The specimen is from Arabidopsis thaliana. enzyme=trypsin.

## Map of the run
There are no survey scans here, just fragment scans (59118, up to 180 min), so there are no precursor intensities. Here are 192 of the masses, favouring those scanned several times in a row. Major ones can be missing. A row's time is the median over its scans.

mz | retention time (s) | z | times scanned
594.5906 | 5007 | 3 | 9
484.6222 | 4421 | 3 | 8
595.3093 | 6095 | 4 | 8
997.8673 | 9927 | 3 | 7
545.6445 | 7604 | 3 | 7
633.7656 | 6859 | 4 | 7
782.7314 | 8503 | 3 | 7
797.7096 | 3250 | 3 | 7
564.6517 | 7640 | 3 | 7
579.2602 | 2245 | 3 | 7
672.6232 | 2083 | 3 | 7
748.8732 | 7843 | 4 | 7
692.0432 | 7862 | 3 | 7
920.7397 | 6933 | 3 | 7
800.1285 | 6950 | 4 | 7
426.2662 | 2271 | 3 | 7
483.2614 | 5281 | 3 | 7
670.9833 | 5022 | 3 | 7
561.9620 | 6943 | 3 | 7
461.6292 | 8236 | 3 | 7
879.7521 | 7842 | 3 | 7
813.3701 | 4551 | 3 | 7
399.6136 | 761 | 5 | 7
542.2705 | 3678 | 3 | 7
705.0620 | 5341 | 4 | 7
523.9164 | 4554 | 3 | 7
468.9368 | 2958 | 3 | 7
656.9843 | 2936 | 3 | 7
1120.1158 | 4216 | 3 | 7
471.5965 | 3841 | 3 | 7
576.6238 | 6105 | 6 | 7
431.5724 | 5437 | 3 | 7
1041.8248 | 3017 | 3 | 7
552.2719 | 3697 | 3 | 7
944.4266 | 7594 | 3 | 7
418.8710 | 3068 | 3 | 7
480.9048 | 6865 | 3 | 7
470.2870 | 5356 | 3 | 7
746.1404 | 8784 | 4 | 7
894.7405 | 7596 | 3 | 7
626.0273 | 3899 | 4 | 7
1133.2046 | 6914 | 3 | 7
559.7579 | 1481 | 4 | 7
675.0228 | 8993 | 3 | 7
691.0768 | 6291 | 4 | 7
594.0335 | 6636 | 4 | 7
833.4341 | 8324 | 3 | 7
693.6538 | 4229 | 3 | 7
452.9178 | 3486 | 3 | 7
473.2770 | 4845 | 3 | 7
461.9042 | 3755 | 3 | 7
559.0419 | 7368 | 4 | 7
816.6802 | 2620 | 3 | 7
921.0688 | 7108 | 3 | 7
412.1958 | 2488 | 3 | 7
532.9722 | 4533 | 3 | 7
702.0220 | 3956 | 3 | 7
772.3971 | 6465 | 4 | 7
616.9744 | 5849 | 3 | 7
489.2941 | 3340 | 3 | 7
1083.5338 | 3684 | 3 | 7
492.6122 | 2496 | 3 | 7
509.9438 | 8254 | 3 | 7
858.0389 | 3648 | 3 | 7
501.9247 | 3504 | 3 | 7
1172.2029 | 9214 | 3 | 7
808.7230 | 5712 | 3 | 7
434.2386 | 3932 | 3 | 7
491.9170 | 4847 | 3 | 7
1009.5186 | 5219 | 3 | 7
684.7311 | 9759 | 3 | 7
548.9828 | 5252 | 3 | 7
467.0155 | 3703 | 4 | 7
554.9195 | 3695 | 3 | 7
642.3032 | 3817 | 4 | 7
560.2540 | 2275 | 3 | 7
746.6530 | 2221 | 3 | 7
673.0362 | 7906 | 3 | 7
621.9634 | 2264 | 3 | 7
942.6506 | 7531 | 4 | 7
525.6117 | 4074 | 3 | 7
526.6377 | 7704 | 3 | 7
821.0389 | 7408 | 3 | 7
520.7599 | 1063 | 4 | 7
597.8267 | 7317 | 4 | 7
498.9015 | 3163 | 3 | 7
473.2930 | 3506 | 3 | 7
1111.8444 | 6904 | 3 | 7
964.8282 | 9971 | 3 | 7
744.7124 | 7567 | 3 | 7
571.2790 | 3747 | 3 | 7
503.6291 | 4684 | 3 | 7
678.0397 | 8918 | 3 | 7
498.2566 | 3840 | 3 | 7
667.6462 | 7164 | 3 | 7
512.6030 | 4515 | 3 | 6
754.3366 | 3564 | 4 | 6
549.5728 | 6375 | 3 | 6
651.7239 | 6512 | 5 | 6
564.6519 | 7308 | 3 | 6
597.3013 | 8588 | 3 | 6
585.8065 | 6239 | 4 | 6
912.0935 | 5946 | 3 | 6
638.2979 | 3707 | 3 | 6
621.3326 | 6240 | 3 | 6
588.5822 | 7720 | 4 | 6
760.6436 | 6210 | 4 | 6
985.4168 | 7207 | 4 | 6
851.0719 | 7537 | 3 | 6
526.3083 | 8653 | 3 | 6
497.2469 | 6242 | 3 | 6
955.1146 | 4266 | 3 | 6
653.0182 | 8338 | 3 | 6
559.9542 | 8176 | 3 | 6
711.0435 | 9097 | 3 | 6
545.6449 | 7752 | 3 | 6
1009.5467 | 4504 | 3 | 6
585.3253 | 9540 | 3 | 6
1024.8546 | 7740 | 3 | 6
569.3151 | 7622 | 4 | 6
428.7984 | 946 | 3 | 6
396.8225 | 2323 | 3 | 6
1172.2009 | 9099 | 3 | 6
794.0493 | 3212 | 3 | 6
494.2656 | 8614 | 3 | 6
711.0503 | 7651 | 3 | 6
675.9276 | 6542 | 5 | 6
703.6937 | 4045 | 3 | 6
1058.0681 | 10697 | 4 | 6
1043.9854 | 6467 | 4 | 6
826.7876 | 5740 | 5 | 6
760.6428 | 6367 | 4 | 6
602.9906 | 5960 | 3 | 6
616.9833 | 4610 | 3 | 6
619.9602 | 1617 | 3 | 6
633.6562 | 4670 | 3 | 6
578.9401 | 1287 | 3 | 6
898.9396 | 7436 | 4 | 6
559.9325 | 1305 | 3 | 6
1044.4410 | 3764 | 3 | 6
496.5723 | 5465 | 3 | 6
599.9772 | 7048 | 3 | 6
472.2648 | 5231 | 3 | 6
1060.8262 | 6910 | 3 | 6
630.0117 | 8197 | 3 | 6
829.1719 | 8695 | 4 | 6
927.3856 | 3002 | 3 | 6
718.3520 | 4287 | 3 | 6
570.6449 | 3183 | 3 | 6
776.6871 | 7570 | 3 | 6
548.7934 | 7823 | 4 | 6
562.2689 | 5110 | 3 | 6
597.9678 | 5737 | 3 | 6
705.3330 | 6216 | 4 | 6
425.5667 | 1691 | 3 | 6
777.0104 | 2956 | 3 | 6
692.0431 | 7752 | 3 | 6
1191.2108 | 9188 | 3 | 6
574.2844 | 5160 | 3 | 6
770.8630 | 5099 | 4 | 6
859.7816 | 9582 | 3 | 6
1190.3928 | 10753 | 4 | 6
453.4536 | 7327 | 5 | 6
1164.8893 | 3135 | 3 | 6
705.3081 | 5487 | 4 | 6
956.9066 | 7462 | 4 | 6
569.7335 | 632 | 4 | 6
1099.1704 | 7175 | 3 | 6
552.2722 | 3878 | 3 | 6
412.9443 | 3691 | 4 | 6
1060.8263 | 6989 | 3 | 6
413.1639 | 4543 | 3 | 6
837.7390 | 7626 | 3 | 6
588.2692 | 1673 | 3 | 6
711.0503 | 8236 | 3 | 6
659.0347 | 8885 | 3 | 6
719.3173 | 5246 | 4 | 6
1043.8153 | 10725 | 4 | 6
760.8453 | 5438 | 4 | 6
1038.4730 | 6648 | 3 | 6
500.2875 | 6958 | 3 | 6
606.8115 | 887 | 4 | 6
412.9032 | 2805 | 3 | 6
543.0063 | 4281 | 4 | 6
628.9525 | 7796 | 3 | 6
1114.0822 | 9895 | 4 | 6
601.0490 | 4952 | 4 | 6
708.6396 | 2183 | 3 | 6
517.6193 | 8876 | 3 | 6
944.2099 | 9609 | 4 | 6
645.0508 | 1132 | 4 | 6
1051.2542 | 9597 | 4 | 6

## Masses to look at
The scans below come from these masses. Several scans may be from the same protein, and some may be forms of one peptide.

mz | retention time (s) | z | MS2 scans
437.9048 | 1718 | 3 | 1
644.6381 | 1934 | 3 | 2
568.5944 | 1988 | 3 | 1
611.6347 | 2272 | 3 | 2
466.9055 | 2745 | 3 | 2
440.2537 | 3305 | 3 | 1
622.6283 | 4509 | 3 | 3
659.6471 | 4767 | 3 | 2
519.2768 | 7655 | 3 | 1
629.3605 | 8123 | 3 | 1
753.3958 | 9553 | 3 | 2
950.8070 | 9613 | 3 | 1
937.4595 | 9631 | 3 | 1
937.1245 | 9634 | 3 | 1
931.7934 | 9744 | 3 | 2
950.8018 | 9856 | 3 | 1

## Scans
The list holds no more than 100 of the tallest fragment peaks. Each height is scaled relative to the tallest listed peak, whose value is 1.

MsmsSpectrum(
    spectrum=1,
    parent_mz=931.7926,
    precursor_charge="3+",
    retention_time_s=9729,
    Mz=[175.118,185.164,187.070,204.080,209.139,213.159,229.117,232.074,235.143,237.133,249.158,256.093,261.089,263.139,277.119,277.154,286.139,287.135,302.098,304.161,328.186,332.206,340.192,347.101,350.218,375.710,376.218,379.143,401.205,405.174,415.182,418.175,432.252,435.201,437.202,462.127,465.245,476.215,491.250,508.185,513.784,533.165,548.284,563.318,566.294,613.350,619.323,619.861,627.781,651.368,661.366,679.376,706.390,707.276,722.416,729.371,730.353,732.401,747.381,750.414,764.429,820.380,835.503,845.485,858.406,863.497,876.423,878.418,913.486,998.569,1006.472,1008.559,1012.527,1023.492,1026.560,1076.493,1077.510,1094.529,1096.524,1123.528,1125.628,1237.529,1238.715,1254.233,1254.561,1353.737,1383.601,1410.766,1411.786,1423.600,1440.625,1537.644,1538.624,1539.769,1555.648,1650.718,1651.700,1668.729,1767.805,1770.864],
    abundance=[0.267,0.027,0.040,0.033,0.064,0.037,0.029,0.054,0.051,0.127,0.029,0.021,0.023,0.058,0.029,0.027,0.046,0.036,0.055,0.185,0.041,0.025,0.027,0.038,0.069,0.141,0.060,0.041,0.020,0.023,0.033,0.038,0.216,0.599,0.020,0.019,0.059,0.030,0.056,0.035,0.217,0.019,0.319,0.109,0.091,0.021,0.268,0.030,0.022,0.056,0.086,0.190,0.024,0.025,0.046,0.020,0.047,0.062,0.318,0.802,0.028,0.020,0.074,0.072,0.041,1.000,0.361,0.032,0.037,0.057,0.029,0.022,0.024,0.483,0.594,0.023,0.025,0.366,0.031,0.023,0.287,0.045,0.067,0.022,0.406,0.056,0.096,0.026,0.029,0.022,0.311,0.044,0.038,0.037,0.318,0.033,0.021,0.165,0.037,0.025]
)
Fragment assignments: 175.118 [y1], 304.161 [y2], 435.201 [y3], 548.284 [y4], 619.323 [y5], 747.381 [y6], 876.423 [y7], 1023.492 [y8], 1094.529 [y9], 1254.561 [y10], 627.781 [y10^2], 1383.601 [y11], 1440.625 [y12], 1555.648 [y13], 1668.729 [y14], 1767.805 [y15], 237.133 [b2], 350.218 [b3], 465.245 [b4], 566.294 [b5], 679.376 [b6], 340.192 [b6^2], 750.414 [b7], 375.710 [b7^2], 863.497 [b8], 432.252 [b8^2], 1026.560 [b9], 513.784 [b9^2], 1125.628 [b10], 563.318 [b10^2], 1238.715 [b11], 619.861 [b11^2], 1353.737 [b12], 1410.766 [b13], 1770.864 [b16], 287.135 [y2-NH3], 418.175 [y3-NH3], 729.371 [y6-H2O], 730.353 [y6-NH3], 858.406 [y7-H2O], 1006.472 [y8-NH3], 1077.510 [y9-NH3], 1237.529 [y10-NH3], 1423.600 [y12-NH3], 1537.644 [y13-H2O], 1538.624 [y13-NH3], 1650.718 [y14-H2O], 1651.700 [y14-NH3], 332.206 [b3-H2O], 661.366 [b6-H2O], 732.401 [b7-H2O], 845.485 [b8-H2O], 1008.559 [b9-H2O], 209.139 [a2], 722.416 [a7], 835.503 [a8], 998.569 [a9], 185.164 [int. VI-CO], 187.070 [int. GE], 204.080 [int. C[Carbamidomethyl]A-CO], 213.159 [int. VI], 229.117 [int. ID], 232.074 [int. C[Carbamidomethyl]A], 235.143 [int. YV-CO], 249.158 [int. LY-CO], 261.089 [int. ME], 263.139 [int. YV], 277.119 [int. FE], 277.154 [int. LY], 286.139 [int. LDG], 302.098 [int. DGE], 328.186 [int. VID], 347.101 [int. GEC[Carbamidomethyl]], 379.143 [int. C[Carbamidomethyl]AF], 401.205 [int. DTLA], 405.174 [int. FEQ], 415.182 [int. LDGE], 462.127 [int. DGEC[Carbamidomethyl]], 476.215 [int. AFEQ], 491.250 [int. YVLD], 508.185 [int. EC[Carbamidomethyl]AF]
Plausible peptides:
1) HVIDTLALYVLDGEC[Carbamidomethyl]AFEQAIMER	high

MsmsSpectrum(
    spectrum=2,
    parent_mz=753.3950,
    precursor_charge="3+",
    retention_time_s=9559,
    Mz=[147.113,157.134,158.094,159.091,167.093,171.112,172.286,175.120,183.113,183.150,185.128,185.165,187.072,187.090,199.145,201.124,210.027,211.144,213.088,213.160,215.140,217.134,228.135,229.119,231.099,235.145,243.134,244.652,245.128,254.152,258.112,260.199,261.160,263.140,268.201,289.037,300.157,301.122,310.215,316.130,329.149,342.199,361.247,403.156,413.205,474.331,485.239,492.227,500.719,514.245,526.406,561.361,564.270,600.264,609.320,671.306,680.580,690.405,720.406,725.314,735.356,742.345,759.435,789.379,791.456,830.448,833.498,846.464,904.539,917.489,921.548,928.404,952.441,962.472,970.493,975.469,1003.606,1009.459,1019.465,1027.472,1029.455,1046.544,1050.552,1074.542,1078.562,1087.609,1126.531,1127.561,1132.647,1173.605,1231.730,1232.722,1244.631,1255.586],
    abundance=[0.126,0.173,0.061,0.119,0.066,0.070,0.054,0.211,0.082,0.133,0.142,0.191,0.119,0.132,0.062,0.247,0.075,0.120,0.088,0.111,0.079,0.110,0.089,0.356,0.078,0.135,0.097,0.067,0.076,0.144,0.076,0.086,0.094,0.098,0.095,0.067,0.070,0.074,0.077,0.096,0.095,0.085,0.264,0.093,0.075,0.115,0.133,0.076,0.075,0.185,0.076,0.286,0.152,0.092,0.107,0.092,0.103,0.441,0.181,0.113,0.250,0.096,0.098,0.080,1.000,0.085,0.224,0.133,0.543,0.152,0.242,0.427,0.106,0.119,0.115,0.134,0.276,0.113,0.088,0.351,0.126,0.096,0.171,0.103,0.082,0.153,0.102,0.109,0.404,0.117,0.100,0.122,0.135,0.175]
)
Fragment assignments: 147.113 [y1], 260.199 [y2], 361.247 [y3], 474.331 [y4], 561.361 [y5], 690.405 [y6], 791.456 [y7], 904.539 [y8], 1003.606 [y9], 1132.647 [y10], 1231.730 [y11], 185.128 [b2], 300.157 [b3], 485.239 [b5], 600.264 [b6], 671.306 [b7], 742.345 [b8], 928.404 [b10], 1027.472 [b11], 1126.531 [b12], 1255.586 [b13], 725.314 [b8-NH3], 1009.459 [b11-H2O], 157.134 [a2], 183.113 [int. SL-H2O], 185.165 [int. VL-CO], 187.072 [int. AD], 199.145 [int. VV], 201.124 [int. SL], 213.088 [int. TE-H2O], 213.160 [int. VL], 215.140 [int. LT], 229.119 [int. LD], 231.099 [int. TE], 258.112 [int. ADA], 329.149 [int. ADAA]
Plausible peptides:
1) ALDNADAAGEVVEVLTESLTLK	high

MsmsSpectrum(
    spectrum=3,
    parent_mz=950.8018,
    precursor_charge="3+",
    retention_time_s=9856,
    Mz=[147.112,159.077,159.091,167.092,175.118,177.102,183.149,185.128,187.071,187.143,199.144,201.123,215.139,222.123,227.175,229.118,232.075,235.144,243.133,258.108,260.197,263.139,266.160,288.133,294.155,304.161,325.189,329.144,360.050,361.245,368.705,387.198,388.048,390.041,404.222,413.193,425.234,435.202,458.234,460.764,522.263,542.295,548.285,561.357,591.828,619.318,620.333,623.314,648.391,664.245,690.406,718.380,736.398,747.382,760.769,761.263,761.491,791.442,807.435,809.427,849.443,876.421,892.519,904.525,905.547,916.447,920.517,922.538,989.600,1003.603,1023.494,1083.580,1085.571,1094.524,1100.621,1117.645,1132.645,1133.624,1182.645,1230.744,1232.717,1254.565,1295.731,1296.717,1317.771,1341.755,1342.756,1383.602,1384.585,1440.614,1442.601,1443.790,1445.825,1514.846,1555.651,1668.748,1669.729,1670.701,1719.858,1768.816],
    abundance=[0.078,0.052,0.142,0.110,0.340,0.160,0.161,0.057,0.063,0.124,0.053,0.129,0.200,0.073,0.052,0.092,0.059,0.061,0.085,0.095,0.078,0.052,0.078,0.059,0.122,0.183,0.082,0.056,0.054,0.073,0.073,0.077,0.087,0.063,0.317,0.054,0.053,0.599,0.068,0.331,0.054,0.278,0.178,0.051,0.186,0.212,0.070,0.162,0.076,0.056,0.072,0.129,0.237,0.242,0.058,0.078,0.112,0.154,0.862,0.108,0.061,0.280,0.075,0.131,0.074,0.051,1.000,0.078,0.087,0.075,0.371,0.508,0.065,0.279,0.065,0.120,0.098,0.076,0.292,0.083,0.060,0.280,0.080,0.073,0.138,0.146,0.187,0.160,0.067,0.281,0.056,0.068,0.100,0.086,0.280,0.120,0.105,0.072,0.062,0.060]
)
Compared with scan 1, this peptide measures about 57.03 Da heavier. Recurring here: scan 1's y7, y8, y9, y10, y11, y12, y13 and y14. Shifted by that mass, divided by the ion's charge: that scan's b2 to 294.155, b4 to 522.263, b5 to 623.314, b6 to 736.398, b6^2 to 368.705.
Fragment assignments: 175.118 [y1], 304.161 [y2], 435.202 [y3], 548.285 [y4], 619.318 [y5], 747.382 [y6], 876.421 [y7], 1023.494 [y8], 1094.524 [y9], 1254.565 [y10], 1383.602 [y11], 1440.614 [y12], 1555.651 [y13], 1668.748 [y14], 294.155 [b2], 522.263 [b4], 623.314 [b5], 736.398 [b6], 368.705 [b6^2], 807.435 [b7], 404.222 [b7^2], 920.517 [b8], 460.764 [b8^2], 1083.580 [b9], 542.295 [b9^2], 1182.645 [b10], 591.828 [b10^2], 1295.731 [b11], 718.380 [b6-H2O], 167.092 [a1], 266.160 [a2], 892.519 [a8], 159.077 [int. GE-CO], 185.128 [int. LA], 187.071 [int. GE], 187.143 [int. TL-CO], 201.123 [int. ID-CO], 215.139 [int. TL], 229.118 [int. ID], 232.075 [int. C[Carbamidomethyl]A], 235.144 [int. YV-CO], 258.108 [int. EQ], 263.139 [int. YV], 329.144 [int. EQA]
Plausible peptides:
1) H[Carbamidomethyl]VIDTLALYVLDGEC[Carbamidomethyl]AFEQAIMER	medium
2) [Carbamidomethyl]-HVIDTLALYVLDGEC[Carbamidomethyl]AFEQAIMER	very low

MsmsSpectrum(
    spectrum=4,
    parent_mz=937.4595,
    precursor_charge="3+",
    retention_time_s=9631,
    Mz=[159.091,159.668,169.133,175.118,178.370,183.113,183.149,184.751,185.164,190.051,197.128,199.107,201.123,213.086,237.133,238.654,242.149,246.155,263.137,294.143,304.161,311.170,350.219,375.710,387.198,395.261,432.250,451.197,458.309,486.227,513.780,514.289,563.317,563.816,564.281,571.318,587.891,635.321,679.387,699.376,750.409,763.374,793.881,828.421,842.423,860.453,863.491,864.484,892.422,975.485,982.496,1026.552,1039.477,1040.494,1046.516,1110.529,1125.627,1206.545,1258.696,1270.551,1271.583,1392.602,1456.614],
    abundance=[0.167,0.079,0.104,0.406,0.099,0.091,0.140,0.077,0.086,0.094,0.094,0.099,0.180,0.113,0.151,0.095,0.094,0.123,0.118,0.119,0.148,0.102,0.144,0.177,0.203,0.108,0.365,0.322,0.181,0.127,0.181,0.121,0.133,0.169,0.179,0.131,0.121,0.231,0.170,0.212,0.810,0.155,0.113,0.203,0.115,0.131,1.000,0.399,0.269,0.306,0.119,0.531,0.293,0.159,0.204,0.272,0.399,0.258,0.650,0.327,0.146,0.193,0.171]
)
Fragment assignments: 175.118 [y1], 304.161 [y2], 451.197 [y3], 564.281 [y4], 635.321 [y5], 763.374 [y6], 892.422 [y7], 1039.477 [y8], 1110.529 [y9], 1270.551 [y10], 1456.614 [y12], 237.133 [b2], 350.219 [b3], 679.387 [b6], 750.409 [b7], 375.710 [b7^2], 863.491 [b8], 432.250 [b8^2], 1026.552 [b9], 513.780 [b9^2], 1125.627 [b10], 563.317 [b10^2], 387.198 [y3-CH4SO], 571.318 [y5-CH4SO], 699.376 [y6-CH4SO], 828.421 [y7-CH4SO], 975.485 [y8-CH4SO], 263.137 [int. YV], 563.816 [b10^2+i]
Plausible peptides:
1) HVIDTLALYVLDGEC[Carbamidomethyl]AFEQAIM[Oxidation]ER as its M+1 isotope	high

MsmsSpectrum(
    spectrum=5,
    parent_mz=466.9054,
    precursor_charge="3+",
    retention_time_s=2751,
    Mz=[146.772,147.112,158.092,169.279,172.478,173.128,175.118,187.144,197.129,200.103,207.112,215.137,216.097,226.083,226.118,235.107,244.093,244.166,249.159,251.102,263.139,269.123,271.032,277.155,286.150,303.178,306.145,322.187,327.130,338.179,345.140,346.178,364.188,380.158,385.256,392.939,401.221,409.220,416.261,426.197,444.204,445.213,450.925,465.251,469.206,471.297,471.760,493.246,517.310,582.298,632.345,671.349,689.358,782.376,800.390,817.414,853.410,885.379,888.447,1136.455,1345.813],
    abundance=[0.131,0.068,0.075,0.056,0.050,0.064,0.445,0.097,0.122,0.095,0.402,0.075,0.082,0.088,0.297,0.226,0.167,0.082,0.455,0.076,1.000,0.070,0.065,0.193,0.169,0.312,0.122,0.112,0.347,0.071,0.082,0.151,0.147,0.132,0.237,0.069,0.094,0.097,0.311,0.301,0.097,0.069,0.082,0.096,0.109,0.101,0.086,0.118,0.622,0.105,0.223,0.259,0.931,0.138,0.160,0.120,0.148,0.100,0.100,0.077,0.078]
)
Fragment assignments: 175.118 [y1], 303.178 [y2], 416.261 [y3], 517.310 [y4], 632.345 [y5], 689.358 [y6], 817.414 [y7], 409.220 [y7^2], 888.447 [y8], 277.155 [b2], 364.188 [b3], 582.298 [b5], 158.092 [y1-NH3], 286.150 [y2-NH3], 671.349 [y6-H2O], 800.390 [y7-NH3], 346.178 [b3-H2O], 493.246 [b4-H2O], 249.159 [a2], 187.144 [int. TL-CO], 197.129 [int. TL-H2O], 200.103 [int. AQ], 207.112 [int. SF-CO], 215.137 [int. TL], 235.107 [int. SF], 251.102 [int. YS], 306.145 [int. SFA], 469.206 [int. YSFA]
Plausible peptides:
1) LYSFAQGDTLQR	high

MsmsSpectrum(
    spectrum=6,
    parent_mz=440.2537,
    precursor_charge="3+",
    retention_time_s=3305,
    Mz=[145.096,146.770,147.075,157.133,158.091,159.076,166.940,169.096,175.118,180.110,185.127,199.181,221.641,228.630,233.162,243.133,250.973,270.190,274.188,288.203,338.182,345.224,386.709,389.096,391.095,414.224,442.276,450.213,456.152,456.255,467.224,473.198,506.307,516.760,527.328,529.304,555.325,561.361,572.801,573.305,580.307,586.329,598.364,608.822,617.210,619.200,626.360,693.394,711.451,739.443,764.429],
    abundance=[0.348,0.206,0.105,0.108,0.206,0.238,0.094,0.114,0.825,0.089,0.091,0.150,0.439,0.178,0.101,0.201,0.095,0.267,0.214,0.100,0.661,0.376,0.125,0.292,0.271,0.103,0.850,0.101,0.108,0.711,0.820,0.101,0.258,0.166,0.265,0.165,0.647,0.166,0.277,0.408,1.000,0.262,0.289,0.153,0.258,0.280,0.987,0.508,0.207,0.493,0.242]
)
Fragment assignments: 175.118 [y1], 338.182 [y2], 467.224 [y3], 580.307 [y4], 693.394 [y5], 764.429 [y6], 270.190 [b2], 456.255 [b3], 228.630 [b3^2], 555.325 [b4], 626.360 [b5], 739.443 [b6], 158.091 [y1-NH3], 527.328 [a4], 598.364 [a5], 711.451 [a6], 157.133 [int. AL-CO], 185.127 [int. AL], 243.133 [int. IE]
Plausible peptides:
1) RIE[Carbamidomethyl]VALIEYR	low
2) [Carbamidomethyl]-RIEVALIEYR	low

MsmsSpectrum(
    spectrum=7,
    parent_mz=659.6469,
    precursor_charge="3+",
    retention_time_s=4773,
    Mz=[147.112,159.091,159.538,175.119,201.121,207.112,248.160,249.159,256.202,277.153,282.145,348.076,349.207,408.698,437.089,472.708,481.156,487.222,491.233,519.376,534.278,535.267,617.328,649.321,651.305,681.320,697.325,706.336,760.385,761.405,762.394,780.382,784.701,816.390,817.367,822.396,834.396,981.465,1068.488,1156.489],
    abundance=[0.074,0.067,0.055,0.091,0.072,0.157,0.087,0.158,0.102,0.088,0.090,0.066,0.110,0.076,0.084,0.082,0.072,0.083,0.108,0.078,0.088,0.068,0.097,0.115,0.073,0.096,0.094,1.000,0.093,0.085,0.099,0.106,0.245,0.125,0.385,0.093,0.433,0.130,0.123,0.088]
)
Fragment assignments: 147.112 [y1], 248.160 [y2], 349.207 [y3], 534.278 [y5], 649.321 [y6], 706.336 [y7], 834.396 [y8], 981.465 [y9], 491.233 [y9^2], 1068.488 [y10], 277.153 [b2], 681.320 [b5], 780.382 [b6], 816.390 [y8-H2O], 817.367 [y8-NH3], 408.698 [y8-H2O^2], 249.159 [a2]
Plausible peptides:
1) LYQEFVESFQGDNATTK	high

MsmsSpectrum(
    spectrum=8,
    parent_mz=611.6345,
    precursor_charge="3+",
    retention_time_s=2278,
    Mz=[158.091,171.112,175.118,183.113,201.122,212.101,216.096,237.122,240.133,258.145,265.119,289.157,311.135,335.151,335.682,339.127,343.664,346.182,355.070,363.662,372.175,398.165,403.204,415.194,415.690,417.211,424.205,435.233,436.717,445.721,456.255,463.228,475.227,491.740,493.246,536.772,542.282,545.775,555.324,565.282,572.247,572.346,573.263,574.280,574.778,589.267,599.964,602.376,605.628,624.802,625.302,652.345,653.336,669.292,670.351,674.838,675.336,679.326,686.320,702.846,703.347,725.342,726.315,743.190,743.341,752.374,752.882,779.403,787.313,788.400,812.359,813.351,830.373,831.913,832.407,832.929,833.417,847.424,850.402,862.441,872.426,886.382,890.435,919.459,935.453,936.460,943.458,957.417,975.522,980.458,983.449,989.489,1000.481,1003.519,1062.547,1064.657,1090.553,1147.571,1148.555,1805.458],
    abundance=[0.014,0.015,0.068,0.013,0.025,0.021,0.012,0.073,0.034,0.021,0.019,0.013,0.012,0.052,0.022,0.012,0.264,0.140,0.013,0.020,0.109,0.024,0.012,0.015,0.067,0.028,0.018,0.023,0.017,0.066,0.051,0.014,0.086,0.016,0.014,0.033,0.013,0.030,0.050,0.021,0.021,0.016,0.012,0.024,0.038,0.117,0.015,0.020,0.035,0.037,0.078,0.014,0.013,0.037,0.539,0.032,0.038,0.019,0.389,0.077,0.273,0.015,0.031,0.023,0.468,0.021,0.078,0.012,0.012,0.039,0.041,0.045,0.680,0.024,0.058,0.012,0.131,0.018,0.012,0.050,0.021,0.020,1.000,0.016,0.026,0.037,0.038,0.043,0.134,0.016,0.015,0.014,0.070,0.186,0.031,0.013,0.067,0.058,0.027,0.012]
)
Fragment assignments: 175.118 [y1], 346.182 [y3], 475.227 [y4], 589.267 [y5], 686.320 [y6], 343.664 [y6^2], 743.341 [y7], 372.175 [y7^2], 830.373 [y8], 415.690 [y8^2], 943.458 [y9], 1000.481 [y10], 456.255 [b3], 555.324 [b4], 670.351 [b5], 335.682 [b5^2], 833.417 [b6], 417.211 [b6^2], 890.435 [b7], 445.721 [b7^2], 1003.519 [b8], 1090.553 [b9], 545.775 [b9^2], 1147.571 [b10], 158.091 [y1-NH3], 669.292 [y6-NH3], 335.151 [y6-NH3^2], 726.315 [y7-NH3], 363.662 [y7-NH3^2], 812.359 [y8-H2O], 813.351 [y8-NH3], 463.228 [y9-H2O^2], 983.449 [y10-NH3], 491.740 [y10-H2O^2], 573.263 [y11-H2O^2], 652.345 [b5-H2O], 872.426 [b7-H2O], 436.717 [b7-H2O^2], 536.772 [b9-H2O^2], 565.282 [b10-H2O^2], 862.441 [a7], 975.522 [a8], 605.628 [precursor-H2O^3], 171.112 [int. GL], 183.113 [int. LS-H2O], 201.122 [int. LS], 212.101 [int. PN], 240.133 [int. GLS-H2O], 258.145 [int. GLS], 398.165 [int. GPNE]
Plausible peptides:
1) [Carbamidomethyl]-RLEVDYGLSGPNEGNR	low
2) RLE[Carbamidomethyl]VDYGLSGPNEGNR	very low

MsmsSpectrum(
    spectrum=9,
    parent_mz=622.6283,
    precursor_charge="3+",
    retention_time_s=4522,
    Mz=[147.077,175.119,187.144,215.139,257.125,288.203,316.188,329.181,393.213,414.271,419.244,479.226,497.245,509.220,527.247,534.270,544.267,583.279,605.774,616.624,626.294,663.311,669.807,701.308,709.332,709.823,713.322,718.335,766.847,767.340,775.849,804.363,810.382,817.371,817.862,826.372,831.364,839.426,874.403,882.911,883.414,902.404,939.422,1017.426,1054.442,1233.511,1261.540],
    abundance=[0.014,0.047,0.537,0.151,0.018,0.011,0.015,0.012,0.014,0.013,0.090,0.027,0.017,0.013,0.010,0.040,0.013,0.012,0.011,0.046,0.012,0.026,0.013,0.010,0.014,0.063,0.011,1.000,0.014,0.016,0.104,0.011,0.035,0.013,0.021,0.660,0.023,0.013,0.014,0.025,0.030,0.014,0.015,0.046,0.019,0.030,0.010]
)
Fragment assignments: 175.119 [y1], 288.203 [y2], 419.244 [y3], 534.270 [y4], 663.311 [y5], 810.382 [y6], 939.422 [y7], 1054.442 [y8], 605.774 [y9^2], 669.807 [y10^2], 718.335 [y11^2], 775.849 [y12^2], 826.372 [y13^2], 882.911 [y14^2], 215.139 [b2], 316.188 [b3], 709.332 [y11-H2O^2], 709.823 [y11-NH3^2], 766.847 [y12-H2O^2], 767.340 [y12-NH3^2], 817.371 [y13-H2O^2], 817.862 [y13-NH3^2], 874.403 [y14-NH3^2], 187.144 [a2], 616.624 [precursor-H2O^3], 497.245 [int. DPQR], 883.414 [y14^2+i]
Plausible peptides:
1) TLTDPQRDEFEDMLR	high

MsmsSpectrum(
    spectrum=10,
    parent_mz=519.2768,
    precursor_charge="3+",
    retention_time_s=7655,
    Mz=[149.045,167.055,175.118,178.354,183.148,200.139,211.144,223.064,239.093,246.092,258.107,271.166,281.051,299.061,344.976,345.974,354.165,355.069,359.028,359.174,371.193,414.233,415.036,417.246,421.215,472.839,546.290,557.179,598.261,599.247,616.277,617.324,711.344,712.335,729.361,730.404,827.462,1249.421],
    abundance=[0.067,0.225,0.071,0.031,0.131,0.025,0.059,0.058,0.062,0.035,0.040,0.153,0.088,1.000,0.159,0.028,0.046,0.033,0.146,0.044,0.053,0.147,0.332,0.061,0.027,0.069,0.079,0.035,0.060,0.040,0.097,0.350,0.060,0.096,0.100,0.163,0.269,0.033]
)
Fragment assignments: 175.118 [y1], 417.246 [y3], 546.290 [y4], 617.324 [y5], 730.404 [y6], 827.462 [y7], 414.233 [y7^2], 258.107 [b2], 371.193 [b3], 616.277 [b5], 729.361 [b6], 354.165 [b3-NH3], 598.261 [b5-H2O], 599.247 [b5-NH3], 711.344 [b6-H2O], 712.335 [b6-NH3], 359.174 [int. LMN]
Plausible peptides:
1) QELMNLPIAELER	high

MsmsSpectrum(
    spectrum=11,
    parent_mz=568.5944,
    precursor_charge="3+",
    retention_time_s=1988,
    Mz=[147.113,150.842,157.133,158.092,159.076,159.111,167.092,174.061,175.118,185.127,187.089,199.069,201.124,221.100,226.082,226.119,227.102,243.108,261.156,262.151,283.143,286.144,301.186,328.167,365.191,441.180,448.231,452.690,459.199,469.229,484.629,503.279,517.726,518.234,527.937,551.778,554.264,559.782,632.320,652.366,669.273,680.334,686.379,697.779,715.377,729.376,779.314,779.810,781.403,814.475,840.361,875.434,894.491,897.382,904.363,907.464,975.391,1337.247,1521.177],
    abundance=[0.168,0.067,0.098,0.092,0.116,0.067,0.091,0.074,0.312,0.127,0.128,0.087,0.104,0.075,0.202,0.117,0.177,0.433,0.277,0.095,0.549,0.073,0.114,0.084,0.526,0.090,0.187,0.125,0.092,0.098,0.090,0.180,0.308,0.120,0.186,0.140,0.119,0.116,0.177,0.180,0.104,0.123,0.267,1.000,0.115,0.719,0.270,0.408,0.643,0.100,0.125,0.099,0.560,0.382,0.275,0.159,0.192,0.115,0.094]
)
Fragment assignments: 147.113 [y1], 261.156 [y2], 503.279 [y4], 632.320 [y5], 729.376 [y6], 365.191 [y6^2], 459.199 [b4], 904.363 [b8], 452.690 [b8^2], 975.391 [b9], 187.089 [y3-NH3^2], 441.180 [b4-H2O], 221.100 [b4-H2O^2], 554.264 [b5-H2O], 469.229 [int. PEIE]
Plausible peptides:
1) SFHSIC[Carbamidomethyl]GDAPEIENK	high

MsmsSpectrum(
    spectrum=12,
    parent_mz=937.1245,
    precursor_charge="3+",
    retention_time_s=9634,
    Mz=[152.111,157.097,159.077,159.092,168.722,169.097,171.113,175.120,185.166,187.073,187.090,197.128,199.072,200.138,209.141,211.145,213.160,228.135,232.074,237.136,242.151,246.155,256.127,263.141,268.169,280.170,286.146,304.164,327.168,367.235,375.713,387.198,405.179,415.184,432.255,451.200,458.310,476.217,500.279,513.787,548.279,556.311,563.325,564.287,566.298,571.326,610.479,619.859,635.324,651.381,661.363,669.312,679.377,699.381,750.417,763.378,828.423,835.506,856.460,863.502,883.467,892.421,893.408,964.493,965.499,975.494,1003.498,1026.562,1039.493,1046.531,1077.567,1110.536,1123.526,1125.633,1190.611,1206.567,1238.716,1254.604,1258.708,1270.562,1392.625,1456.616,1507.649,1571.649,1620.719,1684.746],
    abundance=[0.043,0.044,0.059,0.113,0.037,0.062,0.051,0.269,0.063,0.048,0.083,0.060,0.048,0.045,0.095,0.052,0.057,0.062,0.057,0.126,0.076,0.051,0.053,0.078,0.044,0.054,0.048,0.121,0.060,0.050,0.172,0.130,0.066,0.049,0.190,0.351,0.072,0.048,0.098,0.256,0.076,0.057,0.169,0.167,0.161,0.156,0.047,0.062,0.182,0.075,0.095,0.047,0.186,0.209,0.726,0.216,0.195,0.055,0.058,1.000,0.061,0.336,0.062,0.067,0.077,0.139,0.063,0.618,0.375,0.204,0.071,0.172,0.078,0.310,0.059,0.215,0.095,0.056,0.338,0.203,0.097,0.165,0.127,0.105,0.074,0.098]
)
Against scan 1, the neutral mass is about 16.00 Da heavier. Recurring here: scan 1's b9, b9^2, b10, b10^2, b11, b11^2, y1 and y2. Moved by the same mass: that scan's y3 to 451.200, y4 to 564.287, y5 to 635.324, y6 to 763.378, y7 to 892.421.
Fragment assignments: 175.120 [y1], 304.164 [y2], 451.200 [y3], 564.287 [y4], 635.324 [y5], 763.378 [y6], 892.421 [y7], 1039.493 [y8], 1110.536 [y9], 1270.562 [y10], 1456.616 [y12], 1571.649 [y13], 1684.746 [y14], 237.136 [b2], 566.298 [b5], 679.377 [b6], 750.417 [b7], 375.713 [b7^2], 863.502 [b8], 432.255 [b8^2], 1026.562 [b9], 513.787 [b9^2], 1125.633 [b10], 563.325 [b10^2], 1238.716 [b11], 619.859 [b11^2], 286.146 [y2-H2O], 387.198 [y3-CH4SO], 571.326 [y5-CH4SO], 699.381 [y6-CH4SO], 828.423 [y7-CH4SO], 975.494 [y8-CH4SO], 1046.531 [y9-CH4SO], 1206.567 [y10-CH4SO], 1392.625 [y12-CH4SO], 1507.649 [y13-CH4SO], 548.279 [b5-H2O], 661.363 [b6-H2O], 209.141 [a2], 651.381 [a6], 835.506 [a8], 159.077 [int. GE-CO], 185.166 [int. VI-CO], 187.073 [int. GE], 213.160 [int. VI], 232.074 [int. C[Carbamidomethyl]A], 263.141 [int. YV], 405.179 [int. FEQ], 415.184 [int. LDGE], 476.217 [int. AFEQ]
Plausible peptides:
1) HVIDTLALYVLDGEC[Carbamidomethyl]AFEQAIM[Oxidation]ER	high

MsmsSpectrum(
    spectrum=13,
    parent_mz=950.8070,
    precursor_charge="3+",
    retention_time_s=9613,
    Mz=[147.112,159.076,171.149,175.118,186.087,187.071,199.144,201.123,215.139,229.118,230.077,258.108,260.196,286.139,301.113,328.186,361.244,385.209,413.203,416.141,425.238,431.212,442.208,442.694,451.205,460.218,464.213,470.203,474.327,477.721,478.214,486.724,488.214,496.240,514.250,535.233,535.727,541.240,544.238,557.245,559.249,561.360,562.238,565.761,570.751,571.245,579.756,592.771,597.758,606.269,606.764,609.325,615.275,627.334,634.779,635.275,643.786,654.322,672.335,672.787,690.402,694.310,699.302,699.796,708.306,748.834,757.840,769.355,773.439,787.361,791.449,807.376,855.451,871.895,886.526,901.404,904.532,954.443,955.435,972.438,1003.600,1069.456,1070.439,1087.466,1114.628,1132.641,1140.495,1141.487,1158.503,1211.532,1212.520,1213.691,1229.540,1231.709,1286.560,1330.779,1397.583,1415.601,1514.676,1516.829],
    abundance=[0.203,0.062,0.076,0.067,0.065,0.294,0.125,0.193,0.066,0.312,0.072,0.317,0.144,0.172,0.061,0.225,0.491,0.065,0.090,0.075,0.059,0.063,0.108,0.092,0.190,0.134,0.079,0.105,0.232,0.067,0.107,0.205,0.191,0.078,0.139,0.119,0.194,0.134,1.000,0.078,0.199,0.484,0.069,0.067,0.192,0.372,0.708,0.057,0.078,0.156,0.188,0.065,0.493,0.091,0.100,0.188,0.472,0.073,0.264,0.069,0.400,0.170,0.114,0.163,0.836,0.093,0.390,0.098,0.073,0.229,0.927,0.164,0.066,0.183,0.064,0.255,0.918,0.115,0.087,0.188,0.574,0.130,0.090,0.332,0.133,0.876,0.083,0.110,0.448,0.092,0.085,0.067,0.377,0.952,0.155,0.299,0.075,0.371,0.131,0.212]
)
Compared with scan 2, this peptide measures about 592.24 Da heavier. Recurring here: scan 2's y4, y5, y6, y7, y8, y9, y10 and y11.
Fragment assignments: 147.112 [y1], 260.196 [y2], 361.244 [y3], 474.327 [y4], 561.360 [y5], 690.402 [y6], 791.449 [y7], 904.532 [y8], 1003.600 [y9], 1132.641 [y10], 1231.709 [y11], 1330.779 [y12], 1516.829 [y14], 187.071 [b1], 258.108 [b2], 773.439 [y7-H2O], 886.526 [y8-H2O], 1114.628 [y10-H2O], 1213.691 [y11-H2O], 159.076 [a1], 286.139 [int. GEV], 301.113 [int. DNA], 328.186 [int. EVV], 385.209 [int. GEVV], 416.141 [int. DNAD], 431.212 [int. LTES]
Plausible peptides:
1) [Carbamidomethyl]-EAMGFALDNADAAGEVVEVLTESLTLK	medium
2) E[Carbamidomethyl]AMGFALDNADAAGEVVEVLTESLTLK	very low

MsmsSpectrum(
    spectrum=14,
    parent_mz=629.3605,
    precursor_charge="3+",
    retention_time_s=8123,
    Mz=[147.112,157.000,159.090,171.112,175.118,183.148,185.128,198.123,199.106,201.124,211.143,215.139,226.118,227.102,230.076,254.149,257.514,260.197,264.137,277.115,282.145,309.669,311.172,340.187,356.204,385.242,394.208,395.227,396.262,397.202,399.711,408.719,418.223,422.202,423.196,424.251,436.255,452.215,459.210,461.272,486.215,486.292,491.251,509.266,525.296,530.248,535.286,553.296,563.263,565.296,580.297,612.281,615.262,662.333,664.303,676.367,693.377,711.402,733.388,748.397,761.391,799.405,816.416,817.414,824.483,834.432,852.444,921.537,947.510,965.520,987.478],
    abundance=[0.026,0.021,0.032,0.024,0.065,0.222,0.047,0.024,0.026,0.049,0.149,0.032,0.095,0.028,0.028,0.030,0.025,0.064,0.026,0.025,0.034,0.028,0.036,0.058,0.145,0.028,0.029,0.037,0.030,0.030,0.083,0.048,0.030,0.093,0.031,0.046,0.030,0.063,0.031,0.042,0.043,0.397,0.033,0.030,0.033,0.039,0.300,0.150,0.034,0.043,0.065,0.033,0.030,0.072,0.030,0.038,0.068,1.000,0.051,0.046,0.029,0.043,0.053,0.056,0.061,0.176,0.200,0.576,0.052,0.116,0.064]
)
Fragment assignments: 147.112 [y1], 260.197 [y2], 486.292 [y4], 711.402 [y6], 356.204 [y6^2], 824.483 [y7], 921.537 [y8], 461.272 [y8^2], 227.102 [b2], 553.296 [b5], 852.444 [b8], 965.520 [b9], 422.202 [b4-H2O], 535.286 [b5-H2O], 733.388 [b7-H2O], 834.432 [b8-H2O], 947.510 [b9-H2O], 199.106 [a2], 183.148 [int. LP-CO], 198.123 [int. PQ-CO], 211.143 [int. LP], 215.139 [int. TI], 226.118 [int. PQ], 311.172 [int. PVN], 340.187 [int. PEL], 424.251 [int. PVNL], 436.255 [int. PIPQ], 452.215 [int. PQPE], 565.296 [int. PQPEL]
Plausible peptides:
1) EPVNLPTTIPIPQPELK	high

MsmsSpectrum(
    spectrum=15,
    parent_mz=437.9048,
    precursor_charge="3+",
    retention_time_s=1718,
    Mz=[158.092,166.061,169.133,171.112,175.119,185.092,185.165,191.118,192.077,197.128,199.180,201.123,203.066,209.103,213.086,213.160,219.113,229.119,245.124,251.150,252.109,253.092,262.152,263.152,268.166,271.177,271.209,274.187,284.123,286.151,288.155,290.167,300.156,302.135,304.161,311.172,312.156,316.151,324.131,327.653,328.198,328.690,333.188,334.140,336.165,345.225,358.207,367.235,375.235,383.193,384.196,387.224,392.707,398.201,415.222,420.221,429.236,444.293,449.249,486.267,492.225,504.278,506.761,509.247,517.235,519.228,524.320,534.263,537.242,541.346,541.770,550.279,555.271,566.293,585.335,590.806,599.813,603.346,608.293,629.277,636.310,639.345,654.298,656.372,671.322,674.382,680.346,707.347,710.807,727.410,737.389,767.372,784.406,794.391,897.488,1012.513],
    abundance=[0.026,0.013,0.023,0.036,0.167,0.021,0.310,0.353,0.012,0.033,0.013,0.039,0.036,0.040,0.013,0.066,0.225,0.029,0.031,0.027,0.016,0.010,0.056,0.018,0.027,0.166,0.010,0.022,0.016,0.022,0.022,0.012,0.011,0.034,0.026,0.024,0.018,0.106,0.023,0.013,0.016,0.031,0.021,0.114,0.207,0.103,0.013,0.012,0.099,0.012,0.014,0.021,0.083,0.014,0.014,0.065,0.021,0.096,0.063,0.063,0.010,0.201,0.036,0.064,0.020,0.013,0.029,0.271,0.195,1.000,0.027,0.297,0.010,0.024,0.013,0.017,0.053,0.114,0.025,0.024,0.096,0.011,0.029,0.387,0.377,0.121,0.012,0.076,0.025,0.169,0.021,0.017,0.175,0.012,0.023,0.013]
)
Fragment assignments: 175.119 [y1], 333.188 [y3], 420.221 [y4], 534.263 [y5], 671.322 [y6], 336.165 [y6^2], 784.406 [y7], 392.707 [y7^2], 897.488 [y8], 449.249 [y8^2], 1012.513 [y9], 506.761 [y9^2], 550.279 [y10^2], 599.813 [y11^2], 213.160 [b2], 415.222 [b4], 158.092 [y1-NH3], 517.235 [y5-NH3], 654.298 [y6-NH3], 327.653 [y6-NH3^2], 384.196 [y7-NH3^2], 541.770 [y10-NH3^2], 590.806 [y11-H2O^2], 185.165 [a2], 387.224 [a4], 284.123 [int. VSD-H2O], 302.135 [int. VSD], 316.151 [int. SDI], 429.236 [int. SDIL]
Plausible peptides:
1) LVSDILHNSSAR	fairly high
2) LVSDIIHNSSAR	very low

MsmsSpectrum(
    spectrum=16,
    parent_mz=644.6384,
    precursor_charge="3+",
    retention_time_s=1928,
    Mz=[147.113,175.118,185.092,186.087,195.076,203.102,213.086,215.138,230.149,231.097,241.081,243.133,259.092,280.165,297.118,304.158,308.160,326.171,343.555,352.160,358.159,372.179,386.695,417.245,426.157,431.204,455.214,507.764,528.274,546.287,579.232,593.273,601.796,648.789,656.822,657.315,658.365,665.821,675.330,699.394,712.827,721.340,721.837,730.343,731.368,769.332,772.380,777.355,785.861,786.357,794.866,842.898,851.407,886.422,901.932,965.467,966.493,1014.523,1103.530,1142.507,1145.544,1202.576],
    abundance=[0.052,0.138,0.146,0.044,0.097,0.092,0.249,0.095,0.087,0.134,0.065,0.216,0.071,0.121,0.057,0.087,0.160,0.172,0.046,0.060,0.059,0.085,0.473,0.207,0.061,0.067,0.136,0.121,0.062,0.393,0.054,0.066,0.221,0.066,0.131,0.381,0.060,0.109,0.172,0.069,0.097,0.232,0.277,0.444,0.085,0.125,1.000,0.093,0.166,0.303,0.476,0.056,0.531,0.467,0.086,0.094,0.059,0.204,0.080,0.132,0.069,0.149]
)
Fragment assignments: 175.118 [y1], 304.158 [y2], 417.245 [y3], 546.287 [y4], 675.330 [y5], 772.380 [y6], 386.695 [y6^2], 886.422 [y7], 1014.523 [y8], 507.764 [y8^2], 1145.544 [y9], 1202.576 [y10], 601.796 [y10^2], 665.821 [y11^2], 730.343 [y12^2], 794.866 [y13^2], 851.407 [y14^2], 901.932 [y15^2], 231.097 [b2], 528.274 [y4-H2O], 657.315 [y5-H2O], 593.273 [y10-NH3^2], 656.822 [y11-H2O^2], 721.340 [y12-H2O^2], 721.837 [y12-NH3^2], 785.861 [y13-H2O^2], 786.357 [y13-NH3^2], 842.898 [y14-NH3^2], 213.086 [b2-H2O], 326.171 [b3-H2O], 455.214 [b4-H2O], 769.332 [b7-H2O], 1142.507 [b10-H2O], 203.102 [a2], 186.087 [int. QG], 215.138 [int. TL], 241.081 [int. EE-H2O], 243.133 [int. LE], 259.092 [int. EE], 372.179 [int. LEE], 431.204 [int. GMKN]
Plausible peptides:
1) ETLEEQGMKNPEEIER	high

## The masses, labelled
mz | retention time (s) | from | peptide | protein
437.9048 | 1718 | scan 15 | LVSDILHNSSAR | RRC1 (or a close relative)
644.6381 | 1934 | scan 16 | ETLEEQGMKNPEEIER | RRC1
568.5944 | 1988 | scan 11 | SFHSIC[Carbamidomethyl]GDAPEIENK | RRC1
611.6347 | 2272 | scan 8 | [Carbamidomethyl]-RLEVDYGLSGPNEGNR (only a guess) | RRC1, if the peptide is right
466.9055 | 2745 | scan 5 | LYSFAQGDTLQR | RRC1 (or a close relative)
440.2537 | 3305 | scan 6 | RIE[Carbamidomethyl]VALIEYR (site uncertain) | RRC1
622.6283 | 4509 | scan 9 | TLTDPQRDEFEDMLR | RRC1
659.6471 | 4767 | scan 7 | LYQEFVESFQGDNATTK | RRC1
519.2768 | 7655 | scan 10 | QELMNLPIAELER | RRC1
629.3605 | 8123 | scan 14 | EPVNLPTTIPIPQPELK | RRC1
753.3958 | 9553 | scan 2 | ALDNADAAGEVVEVLTESLTLK | RRC1
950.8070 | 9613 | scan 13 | [Carbamidomethyl]-EAMGFALDNADAAGEVVEVLTESLTLK (site uncertain) | RRC1
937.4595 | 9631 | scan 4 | HVIDTLALYVLDGEC[Carbamidomethyl]AFEQAIM[Oxidation]ER as its M+1 isotope | RRC1
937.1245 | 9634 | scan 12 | HVIDTLALYVLDGEC[Carbamidomethyl]AFEQAIM[Oxidation]ER | RRC1
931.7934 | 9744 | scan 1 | HVIDTLALYVLDGEC[Carbamidomethyl]AFEQAIMER | RRC1
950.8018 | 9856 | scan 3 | H[Carbamidomethyl]VIDTLALYVLDGEC[Carbamidomethyl]AFEQAIMER (uncertain) | RRC1, if the peptide is right

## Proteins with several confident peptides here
- Scans 1, 2, 4, 5, 6, 7, 9, 10, 11, 12, 13, 14, 15 and 16: 12 peptides of Protein RRC1 (RRC1, Q9C5J3). These scans cover residues 34-50, 328-351, 376-387, 436-450, 461-487, 500-511, 588-602, 629-641, 710-726 and 801-826 of its 946 residues. 2 of the peptides could also come from a close relative. Scans 3 and 8 may belong here too.